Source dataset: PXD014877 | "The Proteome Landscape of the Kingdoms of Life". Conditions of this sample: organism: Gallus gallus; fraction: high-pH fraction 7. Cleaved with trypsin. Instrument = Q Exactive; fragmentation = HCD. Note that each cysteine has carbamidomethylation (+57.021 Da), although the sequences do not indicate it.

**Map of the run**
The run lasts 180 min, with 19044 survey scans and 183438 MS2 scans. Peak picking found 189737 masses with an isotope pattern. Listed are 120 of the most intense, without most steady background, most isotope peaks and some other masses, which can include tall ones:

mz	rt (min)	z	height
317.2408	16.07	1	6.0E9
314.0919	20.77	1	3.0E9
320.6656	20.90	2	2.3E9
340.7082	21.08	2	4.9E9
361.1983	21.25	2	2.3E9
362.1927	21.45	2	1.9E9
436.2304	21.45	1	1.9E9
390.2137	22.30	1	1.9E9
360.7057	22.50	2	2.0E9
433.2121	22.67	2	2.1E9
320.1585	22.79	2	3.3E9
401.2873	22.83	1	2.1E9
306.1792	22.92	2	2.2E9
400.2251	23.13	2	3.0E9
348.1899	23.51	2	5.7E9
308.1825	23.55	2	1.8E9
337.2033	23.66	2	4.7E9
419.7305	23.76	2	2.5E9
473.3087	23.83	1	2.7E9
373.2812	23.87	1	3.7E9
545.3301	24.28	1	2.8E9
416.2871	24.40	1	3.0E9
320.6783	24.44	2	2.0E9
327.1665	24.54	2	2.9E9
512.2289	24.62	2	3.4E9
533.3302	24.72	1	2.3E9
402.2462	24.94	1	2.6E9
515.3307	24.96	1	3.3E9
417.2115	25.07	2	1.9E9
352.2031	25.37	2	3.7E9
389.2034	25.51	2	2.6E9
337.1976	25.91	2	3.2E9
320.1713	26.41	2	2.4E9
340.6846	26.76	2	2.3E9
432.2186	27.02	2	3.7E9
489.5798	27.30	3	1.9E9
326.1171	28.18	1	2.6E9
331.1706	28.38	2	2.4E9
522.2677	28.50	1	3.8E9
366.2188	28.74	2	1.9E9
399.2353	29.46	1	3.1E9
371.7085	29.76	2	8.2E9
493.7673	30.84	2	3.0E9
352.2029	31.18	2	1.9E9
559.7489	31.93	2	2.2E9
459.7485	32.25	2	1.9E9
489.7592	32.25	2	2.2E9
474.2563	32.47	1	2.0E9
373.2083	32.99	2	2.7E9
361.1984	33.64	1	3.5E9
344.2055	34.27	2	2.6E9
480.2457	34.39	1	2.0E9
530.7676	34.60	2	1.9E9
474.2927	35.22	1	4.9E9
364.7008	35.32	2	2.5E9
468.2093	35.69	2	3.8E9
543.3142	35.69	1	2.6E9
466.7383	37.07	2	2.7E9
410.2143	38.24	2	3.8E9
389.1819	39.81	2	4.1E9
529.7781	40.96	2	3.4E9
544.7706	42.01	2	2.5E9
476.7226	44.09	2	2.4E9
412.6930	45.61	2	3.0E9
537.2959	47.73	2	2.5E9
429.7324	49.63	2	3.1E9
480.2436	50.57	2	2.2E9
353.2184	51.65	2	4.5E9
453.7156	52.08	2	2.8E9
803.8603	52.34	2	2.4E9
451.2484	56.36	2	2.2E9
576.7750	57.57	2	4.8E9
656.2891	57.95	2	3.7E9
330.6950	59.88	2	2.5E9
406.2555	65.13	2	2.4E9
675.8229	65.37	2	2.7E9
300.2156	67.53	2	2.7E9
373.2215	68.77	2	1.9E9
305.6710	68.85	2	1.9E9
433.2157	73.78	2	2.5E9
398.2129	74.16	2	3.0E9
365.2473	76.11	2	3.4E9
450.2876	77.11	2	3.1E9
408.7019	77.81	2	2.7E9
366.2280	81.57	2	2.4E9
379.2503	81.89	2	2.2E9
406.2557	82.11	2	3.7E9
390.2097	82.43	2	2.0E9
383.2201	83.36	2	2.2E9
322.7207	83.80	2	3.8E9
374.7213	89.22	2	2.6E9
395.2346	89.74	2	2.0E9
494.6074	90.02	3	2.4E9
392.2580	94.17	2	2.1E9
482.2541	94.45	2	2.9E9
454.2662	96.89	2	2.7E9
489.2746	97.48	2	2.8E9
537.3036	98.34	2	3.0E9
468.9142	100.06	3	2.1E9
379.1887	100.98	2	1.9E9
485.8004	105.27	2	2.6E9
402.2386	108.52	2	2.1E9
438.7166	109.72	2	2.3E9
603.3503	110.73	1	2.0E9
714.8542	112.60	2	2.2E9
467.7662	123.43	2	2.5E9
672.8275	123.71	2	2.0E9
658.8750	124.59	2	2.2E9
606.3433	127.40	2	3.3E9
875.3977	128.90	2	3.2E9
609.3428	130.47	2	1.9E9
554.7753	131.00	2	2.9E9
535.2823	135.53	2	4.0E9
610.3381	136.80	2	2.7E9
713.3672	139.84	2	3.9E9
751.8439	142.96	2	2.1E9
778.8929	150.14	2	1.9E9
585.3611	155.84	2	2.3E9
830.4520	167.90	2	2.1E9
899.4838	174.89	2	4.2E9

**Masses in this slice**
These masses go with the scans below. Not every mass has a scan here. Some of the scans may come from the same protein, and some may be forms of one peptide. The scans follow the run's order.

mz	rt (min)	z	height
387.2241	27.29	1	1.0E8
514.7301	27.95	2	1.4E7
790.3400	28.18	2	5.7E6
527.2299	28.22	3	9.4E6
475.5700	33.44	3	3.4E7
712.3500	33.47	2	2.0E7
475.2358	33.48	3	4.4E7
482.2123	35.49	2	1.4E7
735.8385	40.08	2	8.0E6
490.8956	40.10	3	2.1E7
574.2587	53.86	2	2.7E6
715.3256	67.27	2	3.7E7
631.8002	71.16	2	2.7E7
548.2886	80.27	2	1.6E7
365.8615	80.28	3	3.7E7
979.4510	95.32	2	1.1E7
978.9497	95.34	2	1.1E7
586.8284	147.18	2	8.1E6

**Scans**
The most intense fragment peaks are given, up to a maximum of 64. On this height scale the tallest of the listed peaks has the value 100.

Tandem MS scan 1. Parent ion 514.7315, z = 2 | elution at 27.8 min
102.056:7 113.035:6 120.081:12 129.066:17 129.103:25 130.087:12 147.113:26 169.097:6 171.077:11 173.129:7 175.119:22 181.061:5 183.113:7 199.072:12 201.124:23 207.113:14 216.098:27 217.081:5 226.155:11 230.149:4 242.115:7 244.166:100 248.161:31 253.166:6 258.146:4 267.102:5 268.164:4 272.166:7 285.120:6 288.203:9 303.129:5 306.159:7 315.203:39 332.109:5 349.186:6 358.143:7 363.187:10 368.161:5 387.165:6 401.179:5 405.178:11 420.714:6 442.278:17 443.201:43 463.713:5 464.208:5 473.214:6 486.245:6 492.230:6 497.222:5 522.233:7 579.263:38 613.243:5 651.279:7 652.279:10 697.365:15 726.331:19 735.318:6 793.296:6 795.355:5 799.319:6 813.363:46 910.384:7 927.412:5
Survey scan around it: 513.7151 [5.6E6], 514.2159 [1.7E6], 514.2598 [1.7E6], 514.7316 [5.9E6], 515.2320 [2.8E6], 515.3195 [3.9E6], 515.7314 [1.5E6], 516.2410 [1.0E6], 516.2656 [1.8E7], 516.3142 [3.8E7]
Fragment matches: 102.06 is imm E, 120.08 is imm F, 129.10 is y1-H2O, 130.09 is y1-NH3, 147.11 is y1, 199.07 is b2-NH3, 216.10 is b2, 230.15 is y2-H2O, 248.16 is y2, 285.12 is b3-H2O, 303.13 is b3, 332.11 is int. SED, 363.19 is y3, 464.21 is y8^2+, 492.23 is y4, 579.26 is y5, 726.33 is y6, 795.36 is y7-H2O, 813.36 is y7, 910.38 is y8-NH3, 927.41 is y8
Candidates:
  TNSFSEDTK (prob. 99%)
From: Transport and Golgi organization protein 1 homolog (MIA3, A0A8V0YZN6)

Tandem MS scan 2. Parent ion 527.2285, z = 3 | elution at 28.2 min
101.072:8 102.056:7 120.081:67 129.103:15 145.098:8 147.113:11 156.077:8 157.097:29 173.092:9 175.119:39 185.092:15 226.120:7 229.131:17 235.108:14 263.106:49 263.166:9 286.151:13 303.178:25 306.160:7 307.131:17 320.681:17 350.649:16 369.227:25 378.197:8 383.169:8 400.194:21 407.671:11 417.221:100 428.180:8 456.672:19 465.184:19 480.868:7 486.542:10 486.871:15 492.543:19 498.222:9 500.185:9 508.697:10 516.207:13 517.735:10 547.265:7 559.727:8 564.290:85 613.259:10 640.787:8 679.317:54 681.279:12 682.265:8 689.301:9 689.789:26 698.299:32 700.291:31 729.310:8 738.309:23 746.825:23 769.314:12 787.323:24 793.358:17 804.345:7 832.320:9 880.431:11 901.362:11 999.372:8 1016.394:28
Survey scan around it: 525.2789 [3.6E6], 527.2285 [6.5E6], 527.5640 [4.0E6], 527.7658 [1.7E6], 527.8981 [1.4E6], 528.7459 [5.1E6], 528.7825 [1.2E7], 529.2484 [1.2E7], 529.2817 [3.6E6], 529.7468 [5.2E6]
Fragment matches: 101.07 is imm Q, 102.06 is imm E, 120.08 is imm F, 157.10 is a2, 175.12 is y1, 185.09 is b2, 286.15 is y2-NH3, 303.18 is y2, 350.65 is b6^2+, 400.19 is y3-NH3, 417.22 is y3, 498.22 is y12^3+, 500.19 is b9-NH3^2+, 508.70 is b9^2+, 516.21 is int. DRED, 547.27 is y4-NH3, 564.29 is y4, 613.26 is int. PDRED, 640.79 is y10^2+, 679.32 is y5, 689.30 is y11-H2O^2+, 689.79 is y11-NH3^2+, 698.30 is y11^2+, 700.29 is b6, 738.31 is y12-NH3^2+, 746.83 is y12^2+, 769.31 is b7-H2O, 787.32 is b7, 793.36 is y6, 901.36 is b8, 999.37 is b9-NH3, 1016.39 is b9
Candidates:
  SPDREDSNDFNQR (prob. 99%)
From: Transport and Golgi organization protein 1 homolog (MIA3, A0A8V0YZN6)

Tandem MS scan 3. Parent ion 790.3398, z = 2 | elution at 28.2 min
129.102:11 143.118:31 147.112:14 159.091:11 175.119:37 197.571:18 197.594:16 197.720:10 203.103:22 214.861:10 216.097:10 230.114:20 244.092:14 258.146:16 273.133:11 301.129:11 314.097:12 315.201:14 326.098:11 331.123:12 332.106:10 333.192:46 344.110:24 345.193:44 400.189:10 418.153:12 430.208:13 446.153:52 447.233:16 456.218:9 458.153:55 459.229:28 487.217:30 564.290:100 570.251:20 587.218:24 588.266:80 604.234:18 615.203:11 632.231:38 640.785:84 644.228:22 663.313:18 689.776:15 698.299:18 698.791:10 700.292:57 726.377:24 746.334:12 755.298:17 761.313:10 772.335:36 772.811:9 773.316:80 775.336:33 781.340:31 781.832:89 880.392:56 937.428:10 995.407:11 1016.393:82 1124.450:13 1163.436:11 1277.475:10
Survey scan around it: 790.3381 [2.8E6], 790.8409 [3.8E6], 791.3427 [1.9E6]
Same neutral mass as scan 2, in a different charge state and at about the same time. Recurring here: that scan's b6, b9, y1, y4, y10^2+ and y11^2+.
Fragment matches: 175.12 is y1, 446.15 is int. EDSN, 456.22 is b4, 564.29 is y4, 640.79 is y10^2+, 698.30 is y11^2+, 700.29 is b6, 781.34 is prec-H2O^2+, 781.83 is prec-NH3^2+, 880.39 is y7, 1016.39 is b9
Candidates:
  SPDREDSNDFNQR (prob. 99%)
From: Transport and Golgi organization protein 1 homolog (MIA3, A0A8V0YZN6)

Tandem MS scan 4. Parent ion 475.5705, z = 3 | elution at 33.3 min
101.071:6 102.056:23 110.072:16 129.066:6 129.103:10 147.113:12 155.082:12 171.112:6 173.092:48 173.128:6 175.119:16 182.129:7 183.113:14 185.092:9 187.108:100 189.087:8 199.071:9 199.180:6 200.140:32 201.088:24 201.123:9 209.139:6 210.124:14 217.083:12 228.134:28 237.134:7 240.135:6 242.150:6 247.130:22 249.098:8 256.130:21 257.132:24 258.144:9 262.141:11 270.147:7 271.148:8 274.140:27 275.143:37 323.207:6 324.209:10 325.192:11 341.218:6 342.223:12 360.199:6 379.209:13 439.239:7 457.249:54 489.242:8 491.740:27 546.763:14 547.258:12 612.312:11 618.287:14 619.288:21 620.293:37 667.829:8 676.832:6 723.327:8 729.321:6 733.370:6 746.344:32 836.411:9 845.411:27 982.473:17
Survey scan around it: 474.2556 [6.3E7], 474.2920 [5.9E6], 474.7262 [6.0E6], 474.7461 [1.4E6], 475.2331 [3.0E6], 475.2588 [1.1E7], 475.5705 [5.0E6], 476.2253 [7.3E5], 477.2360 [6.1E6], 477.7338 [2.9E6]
Fragment matches: 101.07 is imm Q, 102.06 is imm E, 110.07 is imm H, 173.09 is a2, 175.12 is y1, 201.09 is b2, 360.20 is y3, 379.21 is int. LQH, 489.24 is y4, 491.74 is y8^2+, 546.76 is y9-H2O^2+, 547.26 is y9-NH3^2+, 612.31 is y10^2+, 618.29 is y5, 619.29 is y5 isotope, 667.83 is y11-H2O^2+, 676.83 is y11^2+, 729.32 is y6-NH3, 746.34 is y6, 845.41 is y7, 982.47 is y8
Candidates:
  AELQHVQEENAR picked at isotope +1 (prob. 99%)
From: Transport and Golgi organization protein 1 homolog (MIA3, A0A8V0YZN6)

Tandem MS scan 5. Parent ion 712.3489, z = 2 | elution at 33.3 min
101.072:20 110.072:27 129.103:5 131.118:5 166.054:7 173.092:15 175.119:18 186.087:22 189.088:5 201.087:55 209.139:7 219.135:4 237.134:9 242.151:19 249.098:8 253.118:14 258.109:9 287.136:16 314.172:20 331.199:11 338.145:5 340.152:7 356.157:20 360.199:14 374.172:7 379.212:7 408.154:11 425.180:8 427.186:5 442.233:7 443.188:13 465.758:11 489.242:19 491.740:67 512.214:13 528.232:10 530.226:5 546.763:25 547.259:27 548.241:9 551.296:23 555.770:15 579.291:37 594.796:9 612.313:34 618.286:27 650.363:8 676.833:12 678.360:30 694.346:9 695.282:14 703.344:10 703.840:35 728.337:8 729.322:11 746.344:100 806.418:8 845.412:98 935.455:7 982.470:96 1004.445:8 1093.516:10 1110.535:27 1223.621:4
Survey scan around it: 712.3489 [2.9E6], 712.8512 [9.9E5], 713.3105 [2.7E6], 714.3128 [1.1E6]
Fragment matches: 101.07 is imm Q, 110.07 is imm H, 173.09 is a2, 175.12 is y1, 186.09 is int. NA, 201.09 is b2, 209.14 is int. HV-CO, 237.13 is int. HV, 242.15 is int. LQ, 258.11 is int. QE, 314.17 is b3, 360.20 is y3, 379.21 is int. LQH, 442.23 is b4, 489.24 is y4, 491.74 is y8^2+, 546.76 is y9-H2O^2+, 547.26 is y9-NH3^2+, 551.30 is a5, 555.77 is y9^2+, 579.29 is b5, 612.31 is y10^2+, 618.29 is y5, 650.36 is a6, 676.83 is y11^2+, 678.36 is b6, 703.34 is prec-H2O^2+, 703.84 is prec-NH3^2+, 728.34 is y6-H2O, 729.32 is y6-NH3, 746.34 is y6, 806.42 is b7, 845.41 is y7, 935.46 is b8, 982.47 is y8, 1093.52 is y9-NH3, 1110.54 is y9, 1223.62 is y10
Candidates:
  AELQHVQEENAR (prob. 99%)
From: Transport and Golgi organization protein 1 homolog (MIA3, A0A8V0YZN6)

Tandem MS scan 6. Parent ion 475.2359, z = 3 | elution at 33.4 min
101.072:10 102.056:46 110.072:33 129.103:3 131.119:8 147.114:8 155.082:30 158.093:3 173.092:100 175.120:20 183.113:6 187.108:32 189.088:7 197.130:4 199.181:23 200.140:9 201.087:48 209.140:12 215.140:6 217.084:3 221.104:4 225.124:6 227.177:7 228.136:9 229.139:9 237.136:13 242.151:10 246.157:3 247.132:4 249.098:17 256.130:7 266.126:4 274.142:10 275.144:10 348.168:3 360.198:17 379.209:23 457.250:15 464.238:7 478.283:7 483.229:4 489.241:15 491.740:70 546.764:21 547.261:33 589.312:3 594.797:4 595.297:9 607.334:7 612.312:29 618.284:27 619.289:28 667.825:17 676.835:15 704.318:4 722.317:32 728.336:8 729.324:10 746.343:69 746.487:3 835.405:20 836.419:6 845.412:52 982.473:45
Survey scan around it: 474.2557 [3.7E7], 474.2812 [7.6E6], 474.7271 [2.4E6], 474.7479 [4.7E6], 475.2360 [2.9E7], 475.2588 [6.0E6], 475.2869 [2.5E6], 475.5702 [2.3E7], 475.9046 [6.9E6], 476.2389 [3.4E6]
The same neutral mass as scan 5, in a different charge state and at about the same time. Recurring here: scan 5's y4, y5, y6, y7, y8, y8^2+, y10^2+ and y11^2+.
Fragment matches: 101.07 is imm Q, 102.06 is imm E, 110.07 is imm H, 158.09 is y1-NH3, 173.09 is a2, 175.12 is y1, 200.14 is int. VQ-CO, 201.09 is b2, 209.14 is int. HV-CO, 228.14 is int. VQ, 237.14 is int. HV, 242.15 is int. LQ, 246.16 is y2, 266.13 is int. QH, 360.20 is y3, 379.21 is int. LQH, 483.23 is y8-NH3^2+, 489.24 is y4, 491.74 is y8^2+, 546.76 is y9-H2O^2+, 547.26 is y9-NH3^2+, 612.31 is y10^2+, 618.28 is y5, 667.83 is y11-H2O^2+, 676.84 is y11^2+, 728.34 is y6-H2O, 729.32 is y6-NH3, 746.34 is y6, 845.41 is y7, 982.47 is y8
Candidates:
  AELQHVQEENAR (prob. 99%)
From: Transport and Golgi organization protein 1 homolog (MIA3, A0A8V0YZN6)

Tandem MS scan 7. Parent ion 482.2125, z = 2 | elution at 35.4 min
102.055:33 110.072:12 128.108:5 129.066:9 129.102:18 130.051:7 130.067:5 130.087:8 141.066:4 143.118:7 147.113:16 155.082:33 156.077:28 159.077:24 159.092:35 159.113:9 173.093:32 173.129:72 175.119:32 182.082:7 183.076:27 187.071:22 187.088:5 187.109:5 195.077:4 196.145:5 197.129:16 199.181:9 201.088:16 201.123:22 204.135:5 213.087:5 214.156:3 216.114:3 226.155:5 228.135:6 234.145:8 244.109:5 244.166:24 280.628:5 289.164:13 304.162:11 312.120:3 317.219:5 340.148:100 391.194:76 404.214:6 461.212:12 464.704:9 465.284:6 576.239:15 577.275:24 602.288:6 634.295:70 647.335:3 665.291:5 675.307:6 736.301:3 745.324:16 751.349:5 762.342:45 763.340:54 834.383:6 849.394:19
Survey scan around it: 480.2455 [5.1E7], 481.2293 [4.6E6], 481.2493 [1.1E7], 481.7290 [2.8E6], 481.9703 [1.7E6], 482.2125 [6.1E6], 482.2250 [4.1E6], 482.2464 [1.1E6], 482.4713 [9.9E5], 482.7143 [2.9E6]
Fragment matches: 102.06 is a1, 159.09 is imm W, 173.09 is a2, 175.12 is y1, 183.08 is b2-H2O, 201.09 is b2, 280.63 is y4-NH3^2+, 304.16 is y2, 312.12 is b3-H2O, 391.19 is y3, 577.28 is y4, 634.30 is y5, 745.32 is y6-H2O, 763.34 is y6, 834.38 is y7
Candidates:
  EAEGWSER (prob. 99%)
From: Transport and Golgi organization protein 1 homolog (MIA3, A0A8V0YZN6)

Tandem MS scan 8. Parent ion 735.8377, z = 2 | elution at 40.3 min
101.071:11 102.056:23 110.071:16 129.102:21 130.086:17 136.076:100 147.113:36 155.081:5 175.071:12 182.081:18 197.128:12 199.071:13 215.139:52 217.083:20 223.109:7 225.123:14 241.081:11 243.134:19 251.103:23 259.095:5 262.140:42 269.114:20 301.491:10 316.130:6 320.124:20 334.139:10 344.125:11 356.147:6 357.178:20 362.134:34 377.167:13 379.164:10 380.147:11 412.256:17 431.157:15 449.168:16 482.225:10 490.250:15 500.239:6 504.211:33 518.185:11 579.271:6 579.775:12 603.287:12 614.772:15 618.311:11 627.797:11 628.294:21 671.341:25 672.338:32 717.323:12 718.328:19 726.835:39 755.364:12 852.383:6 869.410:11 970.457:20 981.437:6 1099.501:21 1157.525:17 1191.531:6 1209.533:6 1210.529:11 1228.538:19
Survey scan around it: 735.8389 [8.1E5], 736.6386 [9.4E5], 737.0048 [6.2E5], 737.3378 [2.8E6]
Fragment matches: 101.07 is imm Q, 102.06 is a1, 110.07 is imm H, 129.10 is y1-H2O, 130.09 is y1-NH3, 147.11 is y1, 215.14 is a2, 225.12 is b2-H2O, 243.13 is b2, 262.14 is y2, 357.18 is int. QLD, 377.17 is y3, 490.25 is y4, 614.77 is y10^2+, 618.31 is y5, 726.84 is prec-H2O^2+, 755.36 is y6, 852.38 is y7-NH3, 869.41 is y7, 970.46 is y8, 981.44 is b8, 1099.50 is y9, 1191.53 is b10-H2O, 1209.53 is b10, 1210.53 is y10-H2O, 1228.54 is y10
Candidates:
  ELEETNHQLDDK (prob. 99%)
From: Transport and Golgi organization protein 1 homolog (MIA3, A0A8V0YZN6)

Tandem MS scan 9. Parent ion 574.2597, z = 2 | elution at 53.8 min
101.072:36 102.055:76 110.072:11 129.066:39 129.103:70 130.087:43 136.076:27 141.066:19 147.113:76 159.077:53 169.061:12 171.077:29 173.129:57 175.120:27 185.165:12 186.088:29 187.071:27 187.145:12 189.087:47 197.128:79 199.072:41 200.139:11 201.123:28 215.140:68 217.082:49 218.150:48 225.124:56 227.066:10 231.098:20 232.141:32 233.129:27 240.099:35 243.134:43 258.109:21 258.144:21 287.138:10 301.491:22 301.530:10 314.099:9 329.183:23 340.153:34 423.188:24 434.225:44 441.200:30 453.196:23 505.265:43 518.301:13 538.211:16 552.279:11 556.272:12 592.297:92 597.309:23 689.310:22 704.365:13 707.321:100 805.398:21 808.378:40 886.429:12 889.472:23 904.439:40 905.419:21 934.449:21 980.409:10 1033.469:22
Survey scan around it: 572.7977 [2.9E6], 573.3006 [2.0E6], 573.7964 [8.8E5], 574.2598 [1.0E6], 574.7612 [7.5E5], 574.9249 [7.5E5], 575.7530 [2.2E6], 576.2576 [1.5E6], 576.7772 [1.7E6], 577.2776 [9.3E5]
Fragment matches: 101.07 is imm Q, 102.06 is imm E, 129.10 is y1-H2O, 130.09 is y1-NH3, 147.11 is y1, 197.13 is a2, 200.14 is y2-H2O, 201.12 is y2-NH3, 218.15 is y2, 225.12 is b2, 329.18 is y3-H2O, 340.15 is b3, 423.19 is b4-H2O, 434.23 is y4, 441.20 is b4, 453.20 is y9-H2O^2+, 505.27 is y5, 538.21 is b5-H2O, 592.30 is y6, 689.31 is y7-H2O, 707.32 is y7, 808.38 is y8
Candidates:
  (pyro)-QLDTDSASEAK (prob. 99%)
From: Transport and Golgi organization protein 1 homolog (MIA3, A0A8V0YZN6)

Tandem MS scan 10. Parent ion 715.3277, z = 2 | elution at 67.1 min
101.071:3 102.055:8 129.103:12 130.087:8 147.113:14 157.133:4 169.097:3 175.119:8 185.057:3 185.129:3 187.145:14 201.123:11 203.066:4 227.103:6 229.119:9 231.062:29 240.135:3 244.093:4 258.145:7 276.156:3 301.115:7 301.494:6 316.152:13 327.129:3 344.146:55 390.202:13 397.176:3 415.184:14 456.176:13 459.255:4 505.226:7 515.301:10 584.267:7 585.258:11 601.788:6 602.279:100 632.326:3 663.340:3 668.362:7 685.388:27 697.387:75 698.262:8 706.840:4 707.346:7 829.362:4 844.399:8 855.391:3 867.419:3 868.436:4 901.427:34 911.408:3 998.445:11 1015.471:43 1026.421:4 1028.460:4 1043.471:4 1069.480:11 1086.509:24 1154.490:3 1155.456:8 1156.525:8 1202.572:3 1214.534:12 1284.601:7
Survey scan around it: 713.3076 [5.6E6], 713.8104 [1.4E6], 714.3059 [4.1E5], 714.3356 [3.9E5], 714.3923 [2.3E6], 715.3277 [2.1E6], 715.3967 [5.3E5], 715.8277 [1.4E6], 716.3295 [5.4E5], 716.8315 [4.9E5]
Fragment matches: 102.06 is imm E, 129.10 is y1-H2O, 130.09 is y1-NH3, 147.11 is y1, 157.13 is int. LA-CO, 185.13 is int. LA, 201.12 is int. DL-CO, 203.07 is a2, 229.12 is int. DL, 231.06 is b2, 244.09 is int. NE, 258.15 is y2-H2O, 276.16 is y2, 301.12 is int. NGE, 316.15 is a3, 327.13 is int. PDN, 344.15 is b3, 390.20 is y3, 397.18 is b4-H2O, 415.18 is b4, 456.18 is int. PDNE, 505.23 is y4, 584.27 is y5-H2O, 585.26 is y5-NH3, 602.28 is y5, 698.26 is b7-NH3, 844.40 is y7, 901.43 is y8, 998.45 is y9-NH3, 1015.47 is y9, 1069.48 is y10-NH3, 1086.51 is y10, 1154.49 is b11
Candidates:
  DDLANGELPDNEK (prob. 99%)
From: Transport and Golgi organization protein 1 homolog (MIA3, A0A8V0YZN6)

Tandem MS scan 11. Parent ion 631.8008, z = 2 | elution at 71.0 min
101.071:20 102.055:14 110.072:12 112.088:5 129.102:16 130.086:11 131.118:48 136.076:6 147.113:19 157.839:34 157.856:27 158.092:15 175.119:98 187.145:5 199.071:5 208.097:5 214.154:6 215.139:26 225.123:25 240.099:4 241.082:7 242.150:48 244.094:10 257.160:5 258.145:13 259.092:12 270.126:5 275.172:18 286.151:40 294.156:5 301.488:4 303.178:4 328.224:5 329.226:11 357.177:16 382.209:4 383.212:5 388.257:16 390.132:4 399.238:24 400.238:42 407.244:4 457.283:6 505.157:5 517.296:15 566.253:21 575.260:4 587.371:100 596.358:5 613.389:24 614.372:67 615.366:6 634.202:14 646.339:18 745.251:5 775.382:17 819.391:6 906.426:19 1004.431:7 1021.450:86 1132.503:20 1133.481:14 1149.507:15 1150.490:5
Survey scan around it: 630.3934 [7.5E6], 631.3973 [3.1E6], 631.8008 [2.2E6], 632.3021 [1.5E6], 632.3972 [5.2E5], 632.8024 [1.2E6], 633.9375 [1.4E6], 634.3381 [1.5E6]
Fragment matches: 101.07 is imm Q, 102.06 is imm E, 129.10 is y1-H2O, 130.09 is y1-NH3, 147.11 is y1, 214.15 is a2, 225.12 is b2-NH3, 242.15 is b2, 257.16 is y2-H2O, 258.15 is y2-NH3, 275.17 is y2, 357.18 is b3, 388.26 is y3, 390.13 is int. MEE, 505.16 is int. DMEE, 517.30 is y4, 566.25 is y9-H2O^2+, 575.26 is y9^2+, 646.34 is y5, 775.38 is y6, 906.43 is y7, 1004.43 is y8-NH3, 1021.45 is y8, 1149.51 is y9
Candidates:
  IQDMEEELQK (prob. 99%)
From: Transport and Golgi organization protein 1 homolog (MIA3, A0A8V0YZN6)

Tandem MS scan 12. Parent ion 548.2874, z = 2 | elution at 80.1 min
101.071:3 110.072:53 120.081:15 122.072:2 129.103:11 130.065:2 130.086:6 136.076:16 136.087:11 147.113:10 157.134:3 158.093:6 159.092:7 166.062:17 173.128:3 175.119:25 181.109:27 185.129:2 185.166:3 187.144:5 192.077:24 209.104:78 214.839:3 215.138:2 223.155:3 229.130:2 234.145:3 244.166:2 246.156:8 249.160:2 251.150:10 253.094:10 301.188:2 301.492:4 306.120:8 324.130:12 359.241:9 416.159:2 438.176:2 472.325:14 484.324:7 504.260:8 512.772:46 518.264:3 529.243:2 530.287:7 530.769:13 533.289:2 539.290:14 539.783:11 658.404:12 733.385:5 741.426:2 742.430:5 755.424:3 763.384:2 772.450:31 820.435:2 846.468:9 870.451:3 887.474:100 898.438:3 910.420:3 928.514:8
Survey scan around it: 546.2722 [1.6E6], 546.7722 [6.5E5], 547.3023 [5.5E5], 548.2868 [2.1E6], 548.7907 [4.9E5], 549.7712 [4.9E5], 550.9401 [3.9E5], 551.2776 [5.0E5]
Fragment matches: 110.07 is imm H, 157.13 is int. IA-CO, 158.09 is y1-NH3, 159.09 is imm W, 175.12 is y1, 181.11 is a2, 185.13 is int. IA, 209.10 is b2, 229.13 is y2-NH3, 246.16 is y2, 253.09 is int. HD, 306.12 is b3-H2O, 324.13 is b3, 359.24 is y3, 416.16 is int. DNW, 438.18 is b4, 472.33 is y4, 504.26 is y8-NH3^2+, 512.77 is y8^2+, 529.24 is int. DNWL, 539.29 is prec-H2O^2+, 658.40 is y5, 755.42 is y6-NH3, 772.45 is y6, 870.45 is y7-NH3, 887.47 is y7
Candidates:
  AHDNWLIAR (prob. 99%)
From: Transport and Golgi organization protein 1 homolog (MIA3, A0A8V0YZN6)

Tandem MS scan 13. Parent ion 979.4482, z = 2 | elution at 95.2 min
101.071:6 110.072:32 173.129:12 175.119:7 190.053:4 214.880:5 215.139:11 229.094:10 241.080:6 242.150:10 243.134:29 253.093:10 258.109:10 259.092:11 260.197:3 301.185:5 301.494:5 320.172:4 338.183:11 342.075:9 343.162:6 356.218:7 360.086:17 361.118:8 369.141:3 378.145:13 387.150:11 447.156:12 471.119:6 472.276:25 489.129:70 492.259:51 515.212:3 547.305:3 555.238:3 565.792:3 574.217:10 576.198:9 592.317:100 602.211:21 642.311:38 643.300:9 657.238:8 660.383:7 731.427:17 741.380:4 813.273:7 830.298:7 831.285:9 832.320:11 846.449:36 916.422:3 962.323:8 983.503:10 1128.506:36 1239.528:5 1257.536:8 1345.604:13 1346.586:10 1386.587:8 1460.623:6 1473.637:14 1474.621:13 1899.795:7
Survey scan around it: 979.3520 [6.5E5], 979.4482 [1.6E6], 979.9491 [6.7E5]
Fragment matches: 101.07 is imm Q, 215.14 is a2, 243.13 is b2, 260.20 is y2, 356.22 is b3, 472.28 is y4, 916.42 is y8, 1128.51 is y10, 1239.53 is y11-H2O, 1257.54 is y11, 1386.59 is y12, 1473.64 is y13
Candidates:
  LELQSEEPDAEEDPDLK picked at isotope +1 (prob. 98%)
From: Transport and Golgi organization protein 1 homolog (MIA3, A0A8V0YZN6)

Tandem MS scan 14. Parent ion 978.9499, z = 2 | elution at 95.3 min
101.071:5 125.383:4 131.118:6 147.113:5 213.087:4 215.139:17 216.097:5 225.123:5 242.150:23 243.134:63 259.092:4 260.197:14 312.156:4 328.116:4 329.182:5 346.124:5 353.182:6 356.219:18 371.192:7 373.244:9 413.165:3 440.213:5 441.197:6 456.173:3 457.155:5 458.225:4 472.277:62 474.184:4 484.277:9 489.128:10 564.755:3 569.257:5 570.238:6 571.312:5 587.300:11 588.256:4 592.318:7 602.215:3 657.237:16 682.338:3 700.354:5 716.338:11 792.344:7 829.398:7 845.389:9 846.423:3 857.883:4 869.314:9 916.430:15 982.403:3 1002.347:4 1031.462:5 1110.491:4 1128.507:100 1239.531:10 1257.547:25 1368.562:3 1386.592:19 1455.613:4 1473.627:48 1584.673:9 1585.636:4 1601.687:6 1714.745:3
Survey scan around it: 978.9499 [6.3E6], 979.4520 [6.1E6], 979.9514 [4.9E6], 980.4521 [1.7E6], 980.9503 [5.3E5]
Fragment matches: 101.07 is imm Q, 147.11 is y1, 213.09 is int. PD, 215.14 is a2, 216.10 is int. QS, 225.12 is b2-H2O, 242.15 is int. LQ, 243.13 is b2, 259.09 is int. EE, 260.20 is y2, 328.12 is int. DPD, 329.18 is int. LQS, 346.12 is int. SEE, 353.18 is int. ELQ-H2O, 356.22 is b3, 371.19 is int. ELQ, 413.17 is int. EPDA, 441.20 is int. DPDL, 457.16 is int. EDPD, 458.23 is int. ELQS, 472.28 is y4, 474.18 is int. QSEE, 484.28 is b4, 564.76 is y10^2+, 571.31 is b5, 587.30 is y5, 657.24 is int. PDAEED, 682.34 is b6-H2O, 700.35 is b6, 716.34 is y6, 792.34 is y14-H2O^2+, 829.40 is b7, 845.39 is y7, 857.88 is y15^2+, 916.43 is y8, 1031.46 is y9, 1110.49 is y10-H2O, 1128.51 is y10, 1239.53 is y11-H2O, 1257.55 is y11, 1386.59 is y12, 1455.61 is y13-H2O, 1473.63 is y13, 1584.67 is y14-NH3, 1601.69 is y14
Candidates:
  LELQSEEPDAEEDPDLK (prob. 99%)
From: Transport and Golgi organization protein 1 homolog (MIA3, A0A8V0YZN6)

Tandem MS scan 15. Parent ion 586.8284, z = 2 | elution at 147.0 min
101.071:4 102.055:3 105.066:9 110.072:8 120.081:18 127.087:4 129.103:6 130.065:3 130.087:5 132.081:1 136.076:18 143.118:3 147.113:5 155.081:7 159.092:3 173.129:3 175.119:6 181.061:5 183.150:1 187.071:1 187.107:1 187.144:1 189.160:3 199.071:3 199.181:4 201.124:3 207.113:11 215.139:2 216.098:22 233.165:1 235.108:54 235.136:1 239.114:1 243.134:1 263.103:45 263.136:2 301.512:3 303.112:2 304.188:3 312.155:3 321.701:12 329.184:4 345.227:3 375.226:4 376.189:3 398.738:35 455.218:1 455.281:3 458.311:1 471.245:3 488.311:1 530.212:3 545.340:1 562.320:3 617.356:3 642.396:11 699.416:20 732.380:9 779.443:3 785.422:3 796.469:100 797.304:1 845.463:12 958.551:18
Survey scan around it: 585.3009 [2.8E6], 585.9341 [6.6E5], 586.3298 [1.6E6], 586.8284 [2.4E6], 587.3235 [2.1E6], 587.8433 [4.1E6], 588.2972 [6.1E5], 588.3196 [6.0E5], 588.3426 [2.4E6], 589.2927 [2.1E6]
Fragment matches: 120.08 is imm F, 127.09 is int. PG-CO, 155.08 is int. PG, 173.13 is int. SL-CO, 175.12 is y1, 201.12 is int. SL, 235.11 is a2, 263.10 is b2, 321.70 is y6^2+, 345.23 is y3, 376.19 is b3, 398.74 is y8^2+, 455.28 is y9^2+, 458.31 is y4, 545.34 is y5, 642.40 is y6, 699.42 is y7, 779.44 is y8-NH3, 796.47 is y8
Candidates:
  DFLPGPSLGIR picked at isotope +1 (prob. 99%)
From: Transport and Golgi organization protein 1 homolog (MIA3, A0A8V0YZN6)

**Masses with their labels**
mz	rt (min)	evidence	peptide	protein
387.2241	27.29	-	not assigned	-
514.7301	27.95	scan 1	TNSFSEDTK	MIA3
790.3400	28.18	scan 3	SPDREDSNDFNQR	MIA3
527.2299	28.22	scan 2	SPDREDSNDFNQR	MIA3
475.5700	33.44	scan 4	AELQHVQEENAR picked at isotope +1	MIA3
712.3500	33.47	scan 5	AELQHVQEENAR	MIA3
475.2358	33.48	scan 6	AELQHVQEENAR	MIA3
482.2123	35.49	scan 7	EAEGWSER	MIA3
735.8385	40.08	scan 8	ELEETNHQLDDK	MIA3
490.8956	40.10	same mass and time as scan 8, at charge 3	ELEETNHQLDDK	MIA3
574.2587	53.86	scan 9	(pyro)-QLDTDSASEAK	MIA3
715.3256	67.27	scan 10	DDLANGELPDNEK	MIA3
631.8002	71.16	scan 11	IQDMEEELQK	MIA3
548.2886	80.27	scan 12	AHDNWLIAR	MIA3
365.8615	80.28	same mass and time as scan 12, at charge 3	AHDNWLIAR	MIA3
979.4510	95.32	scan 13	LELQSEEPDAEEDPDLK picked at isotope +1	MIA3
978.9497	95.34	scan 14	LELQSEEPDAEEDPDLK	MIA3
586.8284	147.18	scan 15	DFLPGPSLGIR picked at isotope +1	MIA3

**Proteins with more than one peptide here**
- Scans 1, 2, 3, 4, 5, 6, 7, 8, 9, 10, 11, 12, 13, 14 and 15: 11 peptides of Transport and Golgi organization protein 1 homolog (MIA3, A0A8V0YZN6). These scans cover residues 762-778, 837-845, 900-912, 1351-1362, 1424-1435, 1446-1453, 1494-1504, 1515-1527, 1654-1663, 1679-1687 and 1898-1908 of its 1994 residues.